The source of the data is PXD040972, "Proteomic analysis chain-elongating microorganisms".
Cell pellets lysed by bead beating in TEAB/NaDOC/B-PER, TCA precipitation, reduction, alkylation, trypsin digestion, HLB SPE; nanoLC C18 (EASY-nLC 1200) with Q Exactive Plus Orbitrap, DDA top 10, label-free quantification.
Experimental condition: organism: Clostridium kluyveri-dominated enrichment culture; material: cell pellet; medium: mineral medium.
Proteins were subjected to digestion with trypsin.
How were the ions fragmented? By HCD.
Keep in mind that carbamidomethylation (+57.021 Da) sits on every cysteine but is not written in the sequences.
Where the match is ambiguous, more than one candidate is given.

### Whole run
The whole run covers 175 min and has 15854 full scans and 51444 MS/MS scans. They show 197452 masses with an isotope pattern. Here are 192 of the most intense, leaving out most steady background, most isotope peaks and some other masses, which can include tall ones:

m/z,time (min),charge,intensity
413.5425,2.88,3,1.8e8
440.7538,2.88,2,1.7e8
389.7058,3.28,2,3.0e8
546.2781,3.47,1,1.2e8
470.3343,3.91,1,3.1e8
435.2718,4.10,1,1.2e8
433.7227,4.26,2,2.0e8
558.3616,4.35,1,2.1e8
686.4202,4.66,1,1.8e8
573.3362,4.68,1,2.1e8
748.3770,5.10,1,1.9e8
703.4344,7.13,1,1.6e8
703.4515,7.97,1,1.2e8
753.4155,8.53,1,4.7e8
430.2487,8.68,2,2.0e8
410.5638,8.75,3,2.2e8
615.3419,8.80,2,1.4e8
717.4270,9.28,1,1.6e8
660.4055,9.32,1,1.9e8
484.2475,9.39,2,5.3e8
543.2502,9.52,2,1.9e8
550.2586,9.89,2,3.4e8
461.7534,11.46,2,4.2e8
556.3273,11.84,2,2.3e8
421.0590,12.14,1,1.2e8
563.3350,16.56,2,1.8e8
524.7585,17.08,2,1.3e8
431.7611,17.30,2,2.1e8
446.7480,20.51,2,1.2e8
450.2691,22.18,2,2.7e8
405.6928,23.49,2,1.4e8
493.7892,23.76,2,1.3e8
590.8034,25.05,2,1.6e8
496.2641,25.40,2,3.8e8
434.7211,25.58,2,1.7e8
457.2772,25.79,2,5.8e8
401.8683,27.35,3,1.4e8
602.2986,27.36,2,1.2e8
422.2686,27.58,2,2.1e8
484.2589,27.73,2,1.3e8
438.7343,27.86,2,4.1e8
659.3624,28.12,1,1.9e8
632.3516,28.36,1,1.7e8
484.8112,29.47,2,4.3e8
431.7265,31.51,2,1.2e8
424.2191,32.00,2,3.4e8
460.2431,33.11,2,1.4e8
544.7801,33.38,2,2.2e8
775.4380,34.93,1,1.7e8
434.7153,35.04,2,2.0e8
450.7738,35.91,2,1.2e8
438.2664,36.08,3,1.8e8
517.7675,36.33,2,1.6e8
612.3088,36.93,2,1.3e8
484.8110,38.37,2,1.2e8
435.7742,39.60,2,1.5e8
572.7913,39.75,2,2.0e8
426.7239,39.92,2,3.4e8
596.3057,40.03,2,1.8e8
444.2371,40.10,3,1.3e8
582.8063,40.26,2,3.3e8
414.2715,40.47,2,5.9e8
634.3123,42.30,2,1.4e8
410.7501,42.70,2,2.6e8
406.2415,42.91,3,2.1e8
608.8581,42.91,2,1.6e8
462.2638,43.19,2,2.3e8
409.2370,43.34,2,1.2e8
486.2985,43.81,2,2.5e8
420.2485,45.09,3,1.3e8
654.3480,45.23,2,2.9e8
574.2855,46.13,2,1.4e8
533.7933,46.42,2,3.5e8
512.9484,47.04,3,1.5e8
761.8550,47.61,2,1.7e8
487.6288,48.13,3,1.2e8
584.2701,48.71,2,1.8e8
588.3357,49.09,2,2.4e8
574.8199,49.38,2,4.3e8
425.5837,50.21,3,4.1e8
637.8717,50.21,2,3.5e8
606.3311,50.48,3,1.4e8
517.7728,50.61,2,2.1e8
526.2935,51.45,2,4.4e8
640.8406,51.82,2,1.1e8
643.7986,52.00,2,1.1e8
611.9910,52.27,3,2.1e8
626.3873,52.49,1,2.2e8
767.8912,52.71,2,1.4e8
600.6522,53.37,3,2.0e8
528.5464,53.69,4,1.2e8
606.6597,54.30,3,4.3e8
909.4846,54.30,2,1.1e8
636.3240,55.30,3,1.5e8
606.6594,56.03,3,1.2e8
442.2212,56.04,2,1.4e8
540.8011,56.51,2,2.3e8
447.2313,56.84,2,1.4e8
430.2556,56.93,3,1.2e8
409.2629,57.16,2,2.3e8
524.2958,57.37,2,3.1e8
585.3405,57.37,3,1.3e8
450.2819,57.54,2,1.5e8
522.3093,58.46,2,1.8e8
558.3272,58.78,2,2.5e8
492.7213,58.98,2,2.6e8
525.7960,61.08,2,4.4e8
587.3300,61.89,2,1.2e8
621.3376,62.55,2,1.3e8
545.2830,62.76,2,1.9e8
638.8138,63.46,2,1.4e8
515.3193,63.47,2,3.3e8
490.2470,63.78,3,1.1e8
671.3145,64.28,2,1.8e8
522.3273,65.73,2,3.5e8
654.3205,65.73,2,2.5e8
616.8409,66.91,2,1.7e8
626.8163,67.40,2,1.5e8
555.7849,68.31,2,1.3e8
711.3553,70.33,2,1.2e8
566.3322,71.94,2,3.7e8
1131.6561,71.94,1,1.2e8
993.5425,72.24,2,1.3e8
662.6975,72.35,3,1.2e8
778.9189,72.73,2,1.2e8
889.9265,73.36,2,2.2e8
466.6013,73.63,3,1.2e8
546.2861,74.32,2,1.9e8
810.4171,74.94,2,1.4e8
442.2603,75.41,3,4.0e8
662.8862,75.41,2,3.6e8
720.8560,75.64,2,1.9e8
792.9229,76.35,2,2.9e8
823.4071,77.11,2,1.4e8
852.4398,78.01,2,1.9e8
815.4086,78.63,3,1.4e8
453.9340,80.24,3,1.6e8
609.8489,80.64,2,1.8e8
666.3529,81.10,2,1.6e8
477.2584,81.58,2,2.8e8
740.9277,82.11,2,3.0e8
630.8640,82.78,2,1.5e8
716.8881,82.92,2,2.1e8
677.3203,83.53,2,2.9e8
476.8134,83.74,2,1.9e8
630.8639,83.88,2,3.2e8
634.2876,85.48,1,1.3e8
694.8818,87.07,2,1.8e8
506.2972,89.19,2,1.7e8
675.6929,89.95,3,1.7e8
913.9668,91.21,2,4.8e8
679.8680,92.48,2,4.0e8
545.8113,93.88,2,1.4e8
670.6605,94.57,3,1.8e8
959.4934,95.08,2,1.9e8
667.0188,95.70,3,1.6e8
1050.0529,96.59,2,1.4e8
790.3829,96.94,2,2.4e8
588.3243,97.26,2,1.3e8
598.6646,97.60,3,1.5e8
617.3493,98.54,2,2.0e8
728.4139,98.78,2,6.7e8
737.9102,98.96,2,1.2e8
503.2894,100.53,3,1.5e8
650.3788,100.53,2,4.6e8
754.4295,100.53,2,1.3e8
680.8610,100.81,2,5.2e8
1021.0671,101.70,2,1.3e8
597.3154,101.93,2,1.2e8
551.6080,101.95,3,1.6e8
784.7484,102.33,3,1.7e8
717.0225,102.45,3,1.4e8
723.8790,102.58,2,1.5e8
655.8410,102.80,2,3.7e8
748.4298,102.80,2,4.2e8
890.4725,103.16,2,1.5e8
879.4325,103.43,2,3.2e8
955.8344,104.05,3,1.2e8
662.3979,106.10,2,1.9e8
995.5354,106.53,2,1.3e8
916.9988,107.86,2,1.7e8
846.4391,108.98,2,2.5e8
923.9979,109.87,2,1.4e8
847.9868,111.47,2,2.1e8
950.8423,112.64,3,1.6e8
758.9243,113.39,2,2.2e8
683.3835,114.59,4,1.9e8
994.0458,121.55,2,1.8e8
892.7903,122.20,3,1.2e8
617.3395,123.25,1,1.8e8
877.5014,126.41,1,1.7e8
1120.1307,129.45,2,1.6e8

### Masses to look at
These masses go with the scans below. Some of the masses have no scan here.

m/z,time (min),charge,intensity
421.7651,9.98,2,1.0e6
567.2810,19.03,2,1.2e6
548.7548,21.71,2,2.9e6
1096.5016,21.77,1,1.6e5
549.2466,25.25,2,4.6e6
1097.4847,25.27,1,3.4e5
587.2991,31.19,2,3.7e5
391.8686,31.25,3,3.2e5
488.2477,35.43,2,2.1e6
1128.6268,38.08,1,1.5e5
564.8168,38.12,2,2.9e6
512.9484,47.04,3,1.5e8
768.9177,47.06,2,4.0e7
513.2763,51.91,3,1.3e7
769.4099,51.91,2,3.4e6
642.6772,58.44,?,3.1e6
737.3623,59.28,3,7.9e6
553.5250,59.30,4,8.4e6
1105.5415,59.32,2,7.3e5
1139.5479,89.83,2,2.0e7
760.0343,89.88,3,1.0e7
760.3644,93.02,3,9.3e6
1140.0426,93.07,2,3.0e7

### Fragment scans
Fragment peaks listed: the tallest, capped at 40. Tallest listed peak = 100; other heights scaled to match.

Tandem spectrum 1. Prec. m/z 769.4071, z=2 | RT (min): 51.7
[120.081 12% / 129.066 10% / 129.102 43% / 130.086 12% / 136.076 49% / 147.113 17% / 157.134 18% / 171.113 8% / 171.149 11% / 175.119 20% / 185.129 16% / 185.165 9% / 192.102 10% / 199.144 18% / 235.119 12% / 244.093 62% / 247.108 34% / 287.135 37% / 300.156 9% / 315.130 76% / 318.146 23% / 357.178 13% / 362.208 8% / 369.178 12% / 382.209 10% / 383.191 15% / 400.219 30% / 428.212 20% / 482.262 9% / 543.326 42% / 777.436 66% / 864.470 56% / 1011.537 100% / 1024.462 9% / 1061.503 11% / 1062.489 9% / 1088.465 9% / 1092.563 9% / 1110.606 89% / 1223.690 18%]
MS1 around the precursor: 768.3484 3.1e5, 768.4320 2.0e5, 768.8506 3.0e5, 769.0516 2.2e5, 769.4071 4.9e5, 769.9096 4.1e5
Interpreted peaks: 175.119 -> y1 +R, 543.326 -> y5, 777.436 -> y7 +PH, 864.470 -> y8 +S, 1011.537 -> y9 +F, 1110.606 -> y10 +V, 1223.690 -> y11 +I, 129.066 -> b2 +AG, 244.093 -> b3 +N(+0.98), 315.130 -> b4 +A, 428.212 -> b5 +I, 287.135 -> a4, 400.219 -> a5, 157.134 -> AI-CO internal, 171.113 -> AV internal, 185.129 -> AI internal, 235.119 -> PH internal, 300.156 -> N(+0.98)AI internal, 357.178 -> GN(+0.98)AI internal, 120.081 -> imm F
Ranking:
- AGN(+0.98)AIVFSPHPTAVR (firm)

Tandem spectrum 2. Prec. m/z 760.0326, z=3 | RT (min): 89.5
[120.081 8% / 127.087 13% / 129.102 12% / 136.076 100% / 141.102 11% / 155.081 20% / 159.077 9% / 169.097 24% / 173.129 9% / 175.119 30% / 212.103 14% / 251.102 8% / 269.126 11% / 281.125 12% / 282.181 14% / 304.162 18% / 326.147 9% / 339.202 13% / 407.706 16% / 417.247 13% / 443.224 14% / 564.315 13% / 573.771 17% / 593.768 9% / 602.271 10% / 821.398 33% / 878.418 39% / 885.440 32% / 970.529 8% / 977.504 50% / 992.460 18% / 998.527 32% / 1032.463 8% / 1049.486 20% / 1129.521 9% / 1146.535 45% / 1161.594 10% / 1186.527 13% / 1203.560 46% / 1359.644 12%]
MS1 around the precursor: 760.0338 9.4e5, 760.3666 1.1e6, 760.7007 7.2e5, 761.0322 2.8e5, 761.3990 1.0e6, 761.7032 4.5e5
Interpreted peaks: 175.119 -> y1 +R, 304.162 -> y2 +E, 417.247 -> y3 +I, 564.315 -> y4 +F, 821.398 -> y6 +PC, 878.418 -> y7 +G, 992.460 -> y8 +N, 1049.486 -> y9 +G, 1146.535 -> y10 +P, 573.771 -> y10++, 1203.560 -> y11 +G, 1359.644 -> y13 +GV, 1032.463 -> y9-NH3, 1129.521 -> y10-NH3, 1186.527 -> y11-NH3, 593.768 -> y11-NH3++, 127.087 -> GP-CO internal, 141.102 -> PA-CO internal, 155.081 -> GP internal, 159.077 -> GT internal, 169.097 -> PA internal, 212.103 -> GPG internal, 251.102 -> YS internal, 269.126 -> PGN internal, 282.181 -> PAI internal, 326.147 -> GPGN internal, 339.202 -> PAIG internal, 120.081 -> imm F, 136.076 -> imm Y
Ranking:
- AAYSSGTPAIGVGPGNGPCFIER (firm)

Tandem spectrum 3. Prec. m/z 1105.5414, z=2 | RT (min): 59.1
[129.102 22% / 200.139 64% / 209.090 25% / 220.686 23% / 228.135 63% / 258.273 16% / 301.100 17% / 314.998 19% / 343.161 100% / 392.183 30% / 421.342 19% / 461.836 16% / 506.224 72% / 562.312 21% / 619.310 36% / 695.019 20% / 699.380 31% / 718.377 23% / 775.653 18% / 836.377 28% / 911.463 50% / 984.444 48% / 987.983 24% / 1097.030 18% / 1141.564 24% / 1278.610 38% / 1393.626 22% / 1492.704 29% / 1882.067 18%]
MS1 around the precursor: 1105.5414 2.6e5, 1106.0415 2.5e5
Interpreted peaks: 699.380 -> y7, 911.463 -> y9 +PD, 1278.610 -> y12 +HTE, 1393.626 -> y13 +D, 1492.704 -> y14 +V, 228.135 -> b2 +NI, 343.161 -> b3 +D, 506.224 -> b4 +Y, 619.310 -> b5 +I, 718.377 -> b6 +V, 129.102 -> y1-H2O, 200.139 -> a2, 1097.030 -> parent-NH3++, 392.183 -> IDY internal
Ranking:
- NIDYIVVDHTEPDHSGSIAK (firm)

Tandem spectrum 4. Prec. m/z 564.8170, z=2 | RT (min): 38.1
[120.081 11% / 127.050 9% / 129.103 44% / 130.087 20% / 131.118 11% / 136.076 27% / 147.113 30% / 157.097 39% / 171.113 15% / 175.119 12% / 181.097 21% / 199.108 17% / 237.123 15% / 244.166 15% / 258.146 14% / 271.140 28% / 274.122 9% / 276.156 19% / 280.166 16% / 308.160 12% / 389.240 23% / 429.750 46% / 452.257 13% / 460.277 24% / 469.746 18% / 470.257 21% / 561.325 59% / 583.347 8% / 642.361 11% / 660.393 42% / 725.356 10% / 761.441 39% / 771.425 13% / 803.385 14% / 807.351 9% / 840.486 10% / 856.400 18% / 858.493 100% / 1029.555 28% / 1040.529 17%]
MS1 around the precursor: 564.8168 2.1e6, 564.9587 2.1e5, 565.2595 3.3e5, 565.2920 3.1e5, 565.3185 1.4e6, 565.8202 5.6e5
Interpreted peaks: 147.113 -> y1 +K, 276.156 -> y2 +E, 389.240 -> y3 +L, 460.277 -> y4 +A, 561.325 -> y5 +T, 660.393 -> y6 +V, 761.441 -> y7 +T, 858.493 -> y8 +P, 429.750 -> y8++, 1029.555 -> y10 +GN, 157.097 -> b2 +VG, 271.140 -> b3 +N, 130.087 -> y1-NH3, 258.146 -> y2-H2O, 840.486 -> y8-H2O, 129.103 -> a2, 171.113 -> PT-CO internal, 181.097 -> PT-H2O internal, 199.108 -> PT internal, 583.347 -> PTVTAL internal
Ranking:
- VGNPTVTALEK (firm)

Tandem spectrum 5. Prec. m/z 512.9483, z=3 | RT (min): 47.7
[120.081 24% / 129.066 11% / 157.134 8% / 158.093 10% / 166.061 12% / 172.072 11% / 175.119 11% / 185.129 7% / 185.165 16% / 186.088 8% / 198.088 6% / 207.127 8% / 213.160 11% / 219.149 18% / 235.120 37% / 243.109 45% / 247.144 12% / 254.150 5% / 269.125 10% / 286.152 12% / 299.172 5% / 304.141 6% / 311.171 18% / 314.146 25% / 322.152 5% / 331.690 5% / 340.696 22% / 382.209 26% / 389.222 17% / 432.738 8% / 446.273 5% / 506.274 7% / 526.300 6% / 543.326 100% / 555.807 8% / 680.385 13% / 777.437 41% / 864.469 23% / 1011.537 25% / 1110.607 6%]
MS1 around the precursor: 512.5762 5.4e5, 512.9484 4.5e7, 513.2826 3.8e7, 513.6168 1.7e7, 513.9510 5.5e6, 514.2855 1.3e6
Compared with scan 1, the neutral mass is about 0.98 Da lighter. The peaks in common include scan 1's b2, y1, y5, y7, y8, y9 and y10. Shifted by that mass: that scan's b3 to 243.109, b4 to 314.146.
Interpreted peaks: 175.119 -> y1 +R, 446.273 -> y4 +TAV, 543.326 -> y5 +P, 680.385 -> y6 +H, 340.696 -> y6++, 777.437 -> y7 +P, 389.222 -> y7++, 864.469 -> y8 +S, 432.738 -> y8++, 1011.537 -> y9 +F, 506.274 -> y9++, 1110.607 -> y10 +V, 555.807 -> y10++, 129.066 -> b2 +AG, 243.109 -> b3 +N, 314.146 -> b4 +A, 526.300 -> b6 +IV, 158.093 -> y1-NH3, 331.690 -> y6-H2O++, 286.152 -> a4, 157.134 -> AI-CO internal, 172.072 -> GN internal, 185.129 -> AI internal, 185.165 -> IV-CO internal, 186.088 -> NA internal, 213.160 -> IV internal, 219.149 -> VF-CO internal, 235.120 -> PH internal, 247.144 -> VF internal, 299.172 -> NAI internal, 304.141 -> SPH-H2O internal, 322.152 -> SPH internal, 120.081 -> imm F
Ranking:
- AGNAIVFSPHPTAVR (firm)

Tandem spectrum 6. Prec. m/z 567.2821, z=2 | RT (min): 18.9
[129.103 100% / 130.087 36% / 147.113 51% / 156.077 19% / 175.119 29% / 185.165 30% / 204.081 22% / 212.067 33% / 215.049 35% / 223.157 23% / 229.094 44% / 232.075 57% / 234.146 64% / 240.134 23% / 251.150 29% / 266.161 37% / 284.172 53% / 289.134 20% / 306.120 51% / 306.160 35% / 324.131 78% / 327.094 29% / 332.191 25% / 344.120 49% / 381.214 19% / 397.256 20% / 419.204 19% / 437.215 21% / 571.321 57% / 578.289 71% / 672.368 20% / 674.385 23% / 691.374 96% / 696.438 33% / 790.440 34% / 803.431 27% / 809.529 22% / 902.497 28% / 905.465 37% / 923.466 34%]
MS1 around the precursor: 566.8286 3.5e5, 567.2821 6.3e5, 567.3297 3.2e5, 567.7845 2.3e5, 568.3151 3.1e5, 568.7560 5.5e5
Interpreted peaks: 175.119 -> y1 +R, 578.289 -> y5, 691.374 -> y6 +L, 790.440 -> y7 +V, 905.465 -> y8 +D, 229.094 -> b2 +NN, 344.120 -> b3 +D, 212.067 -> b2-NH3, 327.094 -> b3-NH3
Ranking:
- NNDVLSTTNR (firm)

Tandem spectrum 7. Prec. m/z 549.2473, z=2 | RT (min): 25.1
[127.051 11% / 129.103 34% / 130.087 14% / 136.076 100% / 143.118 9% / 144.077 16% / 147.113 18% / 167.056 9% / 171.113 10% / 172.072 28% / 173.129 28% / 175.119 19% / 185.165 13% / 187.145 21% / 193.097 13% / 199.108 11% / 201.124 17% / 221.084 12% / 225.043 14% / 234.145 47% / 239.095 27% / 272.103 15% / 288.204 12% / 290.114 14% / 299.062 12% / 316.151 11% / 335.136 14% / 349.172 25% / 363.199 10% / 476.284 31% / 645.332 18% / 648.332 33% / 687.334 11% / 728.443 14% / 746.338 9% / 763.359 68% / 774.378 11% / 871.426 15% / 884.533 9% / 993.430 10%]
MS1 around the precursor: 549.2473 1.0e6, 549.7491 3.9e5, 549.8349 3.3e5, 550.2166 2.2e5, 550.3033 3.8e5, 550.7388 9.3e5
Interpreted peaks: 175.119 -> y1 +R, 363.199 -> y3 +TS, 476.284 -> y4 +L, 648.332 -> y6 +GD, 763.359 -> y7 +N(+0.98), 172.072 -> b2 +NG, 335.136 -> b3 +Y, 746.338 -> y7-NH3, 144.077 -> a2, 136.076 -> imm Y
Ranking:
- NGYN(+0.98)GDLTSR (firm)

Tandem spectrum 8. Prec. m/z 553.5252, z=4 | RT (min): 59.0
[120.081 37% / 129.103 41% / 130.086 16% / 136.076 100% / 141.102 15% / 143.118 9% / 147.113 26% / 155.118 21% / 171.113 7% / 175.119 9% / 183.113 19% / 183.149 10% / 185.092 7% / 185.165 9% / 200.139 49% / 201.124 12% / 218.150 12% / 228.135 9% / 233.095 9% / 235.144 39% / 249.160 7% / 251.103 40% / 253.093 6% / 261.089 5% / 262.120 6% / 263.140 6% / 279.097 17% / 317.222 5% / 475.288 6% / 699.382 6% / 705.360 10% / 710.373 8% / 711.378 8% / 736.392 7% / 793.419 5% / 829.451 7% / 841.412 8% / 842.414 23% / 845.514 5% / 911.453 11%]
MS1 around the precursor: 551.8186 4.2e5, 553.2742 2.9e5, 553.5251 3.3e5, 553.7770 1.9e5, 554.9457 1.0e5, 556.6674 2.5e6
Interpreted peaks: 147.113 -> y1 +K, 218.150 -> y2 +A, 475.288 -> y5 +GSI, 699.382 -> y7 +HS, 911.453 -> y9 +PD, 228.135 -> b2 +NI, 129.103 -> y1-H2O, 130.086 -> y1-NH3, 201.124 -> y2-NH3, 200.139 -> a2, 136.076 -> imm Y
Ranking:
- NIDYIVVDHTEPDHSGSIAK selected as M+1 (good)

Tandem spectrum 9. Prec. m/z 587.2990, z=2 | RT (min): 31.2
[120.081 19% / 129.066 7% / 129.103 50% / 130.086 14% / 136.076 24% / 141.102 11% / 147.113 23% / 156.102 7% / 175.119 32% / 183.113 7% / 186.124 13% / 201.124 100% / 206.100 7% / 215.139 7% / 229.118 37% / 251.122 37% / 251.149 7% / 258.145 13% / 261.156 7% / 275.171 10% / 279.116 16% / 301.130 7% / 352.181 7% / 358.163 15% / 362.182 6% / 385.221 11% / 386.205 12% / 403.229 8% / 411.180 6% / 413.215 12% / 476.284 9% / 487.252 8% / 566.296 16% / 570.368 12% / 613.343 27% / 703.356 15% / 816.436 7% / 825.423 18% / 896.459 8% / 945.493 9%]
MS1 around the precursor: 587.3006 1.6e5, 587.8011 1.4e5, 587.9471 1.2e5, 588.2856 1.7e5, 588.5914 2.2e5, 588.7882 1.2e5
Interpreted peaks: 147.113 -> y1 +K, 275.171 -> y2 +Q, 403.229 -> y3 +Q, 566.296 -> y4 +Y, 703.356 -> y5 +H, 352.181 -> y5++, 816.436 -> y6 +I, 945.493 -> y7 +E, 229.118 -> b2 +DI, 358.163 -> b3 +E, 129.103 -> y1-H2O, 130.086 -> y1-NH3, 258.145 -> y2-NH3, 385.221 -> y3-H2O, 386.205 -> y3-NH3, 201.124 -> a2, 251.149 -> IH internal, 301.130 -> HY internal, 136.076 -> imm Y
Ranking:
- DIEIHYQQK (firm)

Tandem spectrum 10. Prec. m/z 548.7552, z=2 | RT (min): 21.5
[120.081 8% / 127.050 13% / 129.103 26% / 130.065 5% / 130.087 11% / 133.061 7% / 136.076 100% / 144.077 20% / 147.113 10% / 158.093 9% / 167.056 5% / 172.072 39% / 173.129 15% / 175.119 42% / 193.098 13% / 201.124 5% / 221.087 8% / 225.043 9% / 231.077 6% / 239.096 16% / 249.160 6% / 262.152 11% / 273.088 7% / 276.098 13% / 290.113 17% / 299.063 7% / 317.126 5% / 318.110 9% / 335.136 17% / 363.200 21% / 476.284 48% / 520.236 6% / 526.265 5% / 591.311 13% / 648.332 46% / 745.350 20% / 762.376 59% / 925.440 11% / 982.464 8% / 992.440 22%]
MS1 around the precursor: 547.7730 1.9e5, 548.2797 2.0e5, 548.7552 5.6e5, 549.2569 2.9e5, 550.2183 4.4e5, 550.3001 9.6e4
Against scan 7, this peptide measures about 0.98 Da lighter. The peaks in common include scan 7's b2, b3, y1, y3, y4 and y6. Moved by the same mass: scan 7's y7 to 762.376.
Interpreted peaks: 175.119 -> y1 +R, 262.152 -> y2 +S, 363.200 -> y3 +T, 476.284 -> y4 +L, 591.311 -> y5 +D, 648.332 -> y6 +G, 762.376 -> y7 +N, 925.440 -> y8 +Y, 982.464 -> y9 +G, 172.072 -> b2 +NG, 335.136 -> b3 +Y, 158.093 -> y1-NH3, 745.350 -> y7-NH3, 317.126 -> b3-H2O, 318.110 -> b3-NH3, 144.077 -> a2, 136.076 -> imm Y
Ranking:
- NGYNGDLTSR (firm)

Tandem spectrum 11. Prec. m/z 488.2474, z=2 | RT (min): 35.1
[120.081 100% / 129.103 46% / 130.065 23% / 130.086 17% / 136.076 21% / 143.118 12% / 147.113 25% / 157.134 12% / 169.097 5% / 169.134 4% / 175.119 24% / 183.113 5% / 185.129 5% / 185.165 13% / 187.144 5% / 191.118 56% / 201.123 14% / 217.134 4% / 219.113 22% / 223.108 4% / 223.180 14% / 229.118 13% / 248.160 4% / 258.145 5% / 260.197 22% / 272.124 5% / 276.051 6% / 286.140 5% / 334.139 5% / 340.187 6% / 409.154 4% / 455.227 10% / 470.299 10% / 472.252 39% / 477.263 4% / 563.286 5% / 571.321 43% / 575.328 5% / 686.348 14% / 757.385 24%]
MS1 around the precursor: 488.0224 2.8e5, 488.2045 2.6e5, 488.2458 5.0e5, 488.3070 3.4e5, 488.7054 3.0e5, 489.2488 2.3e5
Interpreted peaks: 175.119 -> y1 +R, 472.252 -> b4, 571.321 -> b5 +V, 686.348 -> b6 +D, 169.097 -> b2-H2O
Ranking:
- VSVWVDDR (speculative)

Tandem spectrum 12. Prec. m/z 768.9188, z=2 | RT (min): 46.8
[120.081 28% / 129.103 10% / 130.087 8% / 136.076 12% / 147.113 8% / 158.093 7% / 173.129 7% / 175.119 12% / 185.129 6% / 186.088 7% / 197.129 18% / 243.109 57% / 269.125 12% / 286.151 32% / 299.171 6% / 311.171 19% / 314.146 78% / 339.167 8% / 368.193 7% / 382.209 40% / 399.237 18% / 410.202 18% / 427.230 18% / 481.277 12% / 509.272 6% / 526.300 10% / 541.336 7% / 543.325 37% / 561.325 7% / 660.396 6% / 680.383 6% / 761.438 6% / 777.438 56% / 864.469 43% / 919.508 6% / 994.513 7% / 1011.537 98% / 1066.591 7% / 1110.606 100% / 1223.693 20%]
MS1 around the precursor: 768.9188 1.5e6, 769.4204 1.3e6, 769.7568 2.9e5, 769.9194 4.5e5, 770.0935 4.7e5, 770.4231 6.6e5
Same neutral mass as scan 5, at another charge. The peaks in common include that scan's b6, y1, y5, y6, y7, y8, y9 and y10.
Interpreted peaks: 175.119 -> y1 +R, 543.325 -> y5, 680.383 -> y6 +H, 777.438 -> y7 +P, 864.469 -> y8 +S, 1011.537 -> y9 +F, 1110.606 -> y10 +V, 1223.693 -> y11 +I, 243.109 -> b3 +AGN, 314.146 -> b4 +A, 427.230 -> b5 +I, 526.300 -> b6 +V, 994.513 -> b10, 158.093 -> y1-NH3, 410.202 -> b5-NH3, 509.272 -> b6-NH3, 286.151 -> a4, 399.237 -> a5, 185.129 -> AI internal, 186.088 -> NA internal, 299.171 -> NAI internal, 120.081 -> imm F
Ranking:
- AGNAIVFSPHPTAVR (firm)

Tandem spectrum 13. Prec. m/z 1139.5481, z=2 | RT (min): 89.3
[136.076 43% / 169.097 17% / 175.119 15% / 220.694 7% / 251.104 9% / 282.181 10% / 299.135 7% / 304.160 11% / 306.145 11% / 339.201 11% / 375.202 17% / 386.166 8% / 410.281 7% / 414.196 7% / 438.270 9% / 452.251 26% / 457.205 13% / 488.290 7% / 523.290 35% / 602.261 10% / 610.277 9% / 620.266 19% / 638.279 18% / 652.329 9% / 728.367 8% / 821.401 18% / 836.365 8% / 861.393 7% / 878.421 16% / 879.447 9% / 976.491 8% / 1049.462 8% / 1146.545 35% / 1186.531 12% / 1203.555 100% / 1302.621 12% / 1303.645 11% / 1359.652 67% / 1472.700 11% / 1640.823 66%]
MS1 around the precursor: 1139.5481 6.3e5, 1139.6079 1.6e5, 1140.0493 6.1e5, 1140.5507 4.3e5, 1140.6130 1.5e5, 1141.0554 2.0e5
The same neutral mass as scan 2, at another charge and at about the same time. Shared peaks include scan 2's y1, y2, y6, y7, y10, y11 and y13.
Interpreted peaks: 175.119 -> y1 +R, 304.160 -> y2 +E, 821.401 -> y6, 878.421 -> y7 +G, 1146.545 -> y10 +PGN, 1203.555 -> y11 +G, 1302.621 -> y12 +V, 1359.652 -> y13 +G, 1640.823 -> y16 +PAI, 306.145 -> b3 +AAY, 638.279 -> b7, 976.491 -> b11, 861.393 -> y7-NH3, 1186.531 -> y11-NH3, 728.367 -> y14-NH3++, 620.266 -> b7-H2O, 169.097 -> PA internal, 251.104 -> YS internal, 282.181 -> PAI internal, 339.201 -> PAIG internal, 438.270 -> PAIGV internal, 136.076 -> imm Y
Ranking:
- AAYSSGTPAIGVGPGNGPCFIER (good)

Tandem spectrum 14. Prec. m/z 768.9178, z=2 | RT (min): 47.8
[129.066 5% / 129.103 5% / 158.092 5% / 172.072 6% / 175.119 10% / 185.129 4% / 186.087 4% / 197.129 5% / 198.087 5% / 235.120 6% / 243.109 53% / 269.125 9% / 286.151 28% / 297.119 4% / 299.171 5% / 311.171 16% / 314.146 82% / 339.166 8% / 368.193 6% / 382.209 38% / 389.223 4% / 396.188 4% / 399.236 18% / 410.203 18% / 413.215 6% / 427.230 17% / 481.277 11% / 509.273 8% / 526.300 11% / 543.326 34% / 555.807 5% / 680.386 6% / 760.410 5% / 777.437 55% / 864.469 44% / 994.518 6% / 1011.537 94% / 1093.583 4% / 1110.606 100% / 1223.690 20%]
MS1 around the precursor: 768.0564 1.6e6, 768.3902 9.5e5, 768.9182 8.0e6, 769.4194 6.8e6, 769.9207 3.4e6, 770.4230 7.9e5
The same precursor as scan 12. Shared peaks include scan 12's y1, y5, y6, y7, y8, y9, y10 and y11.
Interpreted peaks: 175.119 -> y1 +R, 543.326 -> y5, 680.386 -> y6 +H, 777.437 -> y7 +P, 389.223 -> y7++, 864.469 -> y8 +S, 1011.537 -> y9 +F, 1110.606 -> y10 +V, 555.807 -> y10++, 1223.690 -> y11 +I, 129.066 -> b2 +AG, 243.109 -> b3 +N, 314.146 -> b4 +A, 427.230 -> b5 +I, 526.300 -> b6 +V, 994.518 -> b10, 158.092 -> y1-NH3, 1093.583 -> y10-NH3, 297.119 -> b4-NH3, 410.203 -> b5-NH3, 509.273 -> b6-NH3, 286.151 -> a4, 399.236 -> a5, 172.072 -> GN internal, 185.129 -> AI internal, 186.087 -> NA internal, 235.120 -> PH internal, 299.171 -> NAI internal
Ranking:
- AGNAIVFSPHPTAVR (firm)

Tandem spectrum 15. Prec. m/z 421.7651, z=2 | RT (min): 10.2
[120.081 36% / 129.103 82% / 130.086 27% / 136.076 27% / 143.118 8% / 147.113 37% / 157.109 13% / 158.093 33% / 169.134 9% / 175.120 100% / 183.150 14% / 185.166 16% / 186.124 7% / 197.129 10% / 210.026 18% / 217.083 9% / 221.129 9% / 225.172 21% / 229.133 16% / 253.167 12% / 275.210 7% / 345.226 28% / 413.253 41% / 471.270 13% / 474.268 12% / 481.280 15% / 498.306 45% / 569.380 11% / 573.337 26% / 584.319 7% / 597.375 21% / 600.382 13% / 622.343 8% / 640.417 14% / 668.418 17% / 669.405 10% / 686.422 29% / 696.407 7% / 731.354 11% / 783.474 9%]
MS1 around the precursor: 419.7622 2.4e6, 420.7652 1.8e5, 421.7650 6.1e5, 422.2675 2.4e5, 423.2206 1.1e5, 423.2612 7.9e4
Interpreted peaks: 175.120 -> y1 +R, 345.226 -> y3 +VA, 474.268 -> y4 +E, 573.337 -> y5 +V, 686.422 -> y6 +I, 498.306 -> b4, 597.375 -> b5 +V, 668.418 -> b6 +A, 157.109 -> y1-H2O, 158.093 -> y1-NH3, 229.133 -> y2-NH3, 253.167 -> b2-NH3, 481.280 -> b4-NH3, 569.380 -> a5, 640.417 -> a6, 413.253 -> parent-NH3++
Ranking:
- RIVEVAR (firm)

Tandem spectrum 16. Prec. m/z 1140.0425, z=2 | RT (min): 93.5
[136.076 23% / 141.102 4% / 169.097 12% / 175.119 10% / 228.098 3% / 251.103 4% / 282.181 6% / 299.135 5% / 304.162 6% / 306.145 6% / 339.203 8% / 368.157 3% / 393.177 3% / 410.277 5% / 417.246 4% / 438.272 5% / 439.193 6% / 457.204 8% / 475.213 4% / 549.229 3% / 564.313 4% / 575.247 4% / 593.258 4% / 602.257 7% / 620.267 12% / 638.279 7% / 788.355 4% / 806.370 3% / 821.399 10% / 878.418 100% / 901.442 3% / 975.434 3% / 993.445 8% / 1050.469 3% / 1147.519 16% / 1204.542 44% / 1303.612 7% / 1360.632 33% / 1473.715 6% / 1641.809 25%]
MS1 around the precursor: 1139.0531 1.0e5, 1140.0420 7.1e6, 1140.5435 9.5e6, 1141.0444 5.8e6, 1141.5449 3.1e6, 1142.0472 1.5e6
Relative to scan 13, the neutral mass is about 0.99 Da heavier. Recurring here: that scan's b3, b7, y1, y2, y6 and y7. Shifted by that mass: scan 13's y10 to 1147.519, y11 to 1204.542, y12 to 1303.612, y13 to 1360.632, y16 to 1641.809.
Interpreted peaks: 175.119 -> y1 +R, 304.162 -> y2 +E, 417.246 -> y3 +I, 564.313 -> y4 +F, 821.399 -> y6 +PC, 878.418 -> y7 +G, 993.445 -> y8 +N(+0.98), 1050.469 -> y9 +G, 1147.519 -> y10 +P, 1204.542 -> y11 +G, 1303.612 -> y12 +V, 1360.632 -> y13 +G, 1473.715 -> y14 +I, 1641.809 -> y16 +PA, 306.145 -> b3 +AAY, 393.177 -> b4 +S, 638.279 -> b7 +SGT, 806.370 -> b9 +PA, 975.434 -> y8-H2O, 620.267 -> b7-H2O, 788.355 -> b9-H2O, 901.442 -> b10-H2O, 141.102 -> PA-CO internal, 169.097 -> PA internal, 251.103 -> YS internal, 282.181 -> PAI internal, 339.203 -> PAIG internal, 438.272 -> PAIGV internal, 136.076 -> imm Y
Ranking:
- AAYSSGTPAIGVGPGN(+0.98)GPCFIER (firm)

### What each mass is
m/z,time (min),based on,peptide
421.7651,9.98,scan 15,RIVEVAR
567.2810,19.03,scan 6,NNDVLSTTNR
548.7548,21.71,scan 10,NGYNGDLTSR
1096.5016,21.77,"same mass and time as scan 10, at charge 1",NGYNGDLTSR
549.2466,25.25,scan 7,NGYN(+0.98)GDLTSR
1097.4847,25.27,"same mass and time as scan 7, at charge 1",NGYN(+0.98)GDLTSR
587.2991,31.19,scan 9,DIEIHYQQK
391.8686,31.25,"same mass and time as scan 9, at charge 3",DIEIHYQQK
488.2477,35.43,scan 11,VSVWVDDR (only a guess)
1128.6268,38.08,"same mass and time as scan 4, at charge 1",VGNPTVTALEK
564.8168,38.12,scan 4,VGNPTVTALEK
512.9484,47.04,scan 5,AGNAIVFSPHPTAVR
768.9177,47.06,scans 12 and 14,AGNAIVFSPHPTAVR
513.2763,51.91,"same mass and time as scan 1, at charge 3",AGN(+0.98)AIVFSPHPTAVR
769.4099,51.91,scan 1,AGN(+0.98)AIVFSPHPTAVR
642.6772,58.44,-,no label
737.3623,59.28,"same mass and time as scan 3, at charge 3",NIDYIVVDHTEPDHSGSIAK
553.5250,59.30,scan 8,NIDYIVVDHTEPDHSGSIAK selected as M+1
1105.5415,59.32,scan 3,NIDYIVVDHTEPDHSGSIAK
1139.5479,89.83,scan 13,AAYSSGTPAIGVGPGNGPCFIER
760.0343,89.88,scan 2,AAYSSGTPAIGVGPGNGPCFIER
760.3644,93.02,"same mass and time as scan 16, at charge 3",AAYSSGTPAIGVGPGN(+0.98)GPCFIER
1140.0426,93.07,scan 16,AAYSSGTPAIGVGPGN(+0.98)GPCFIER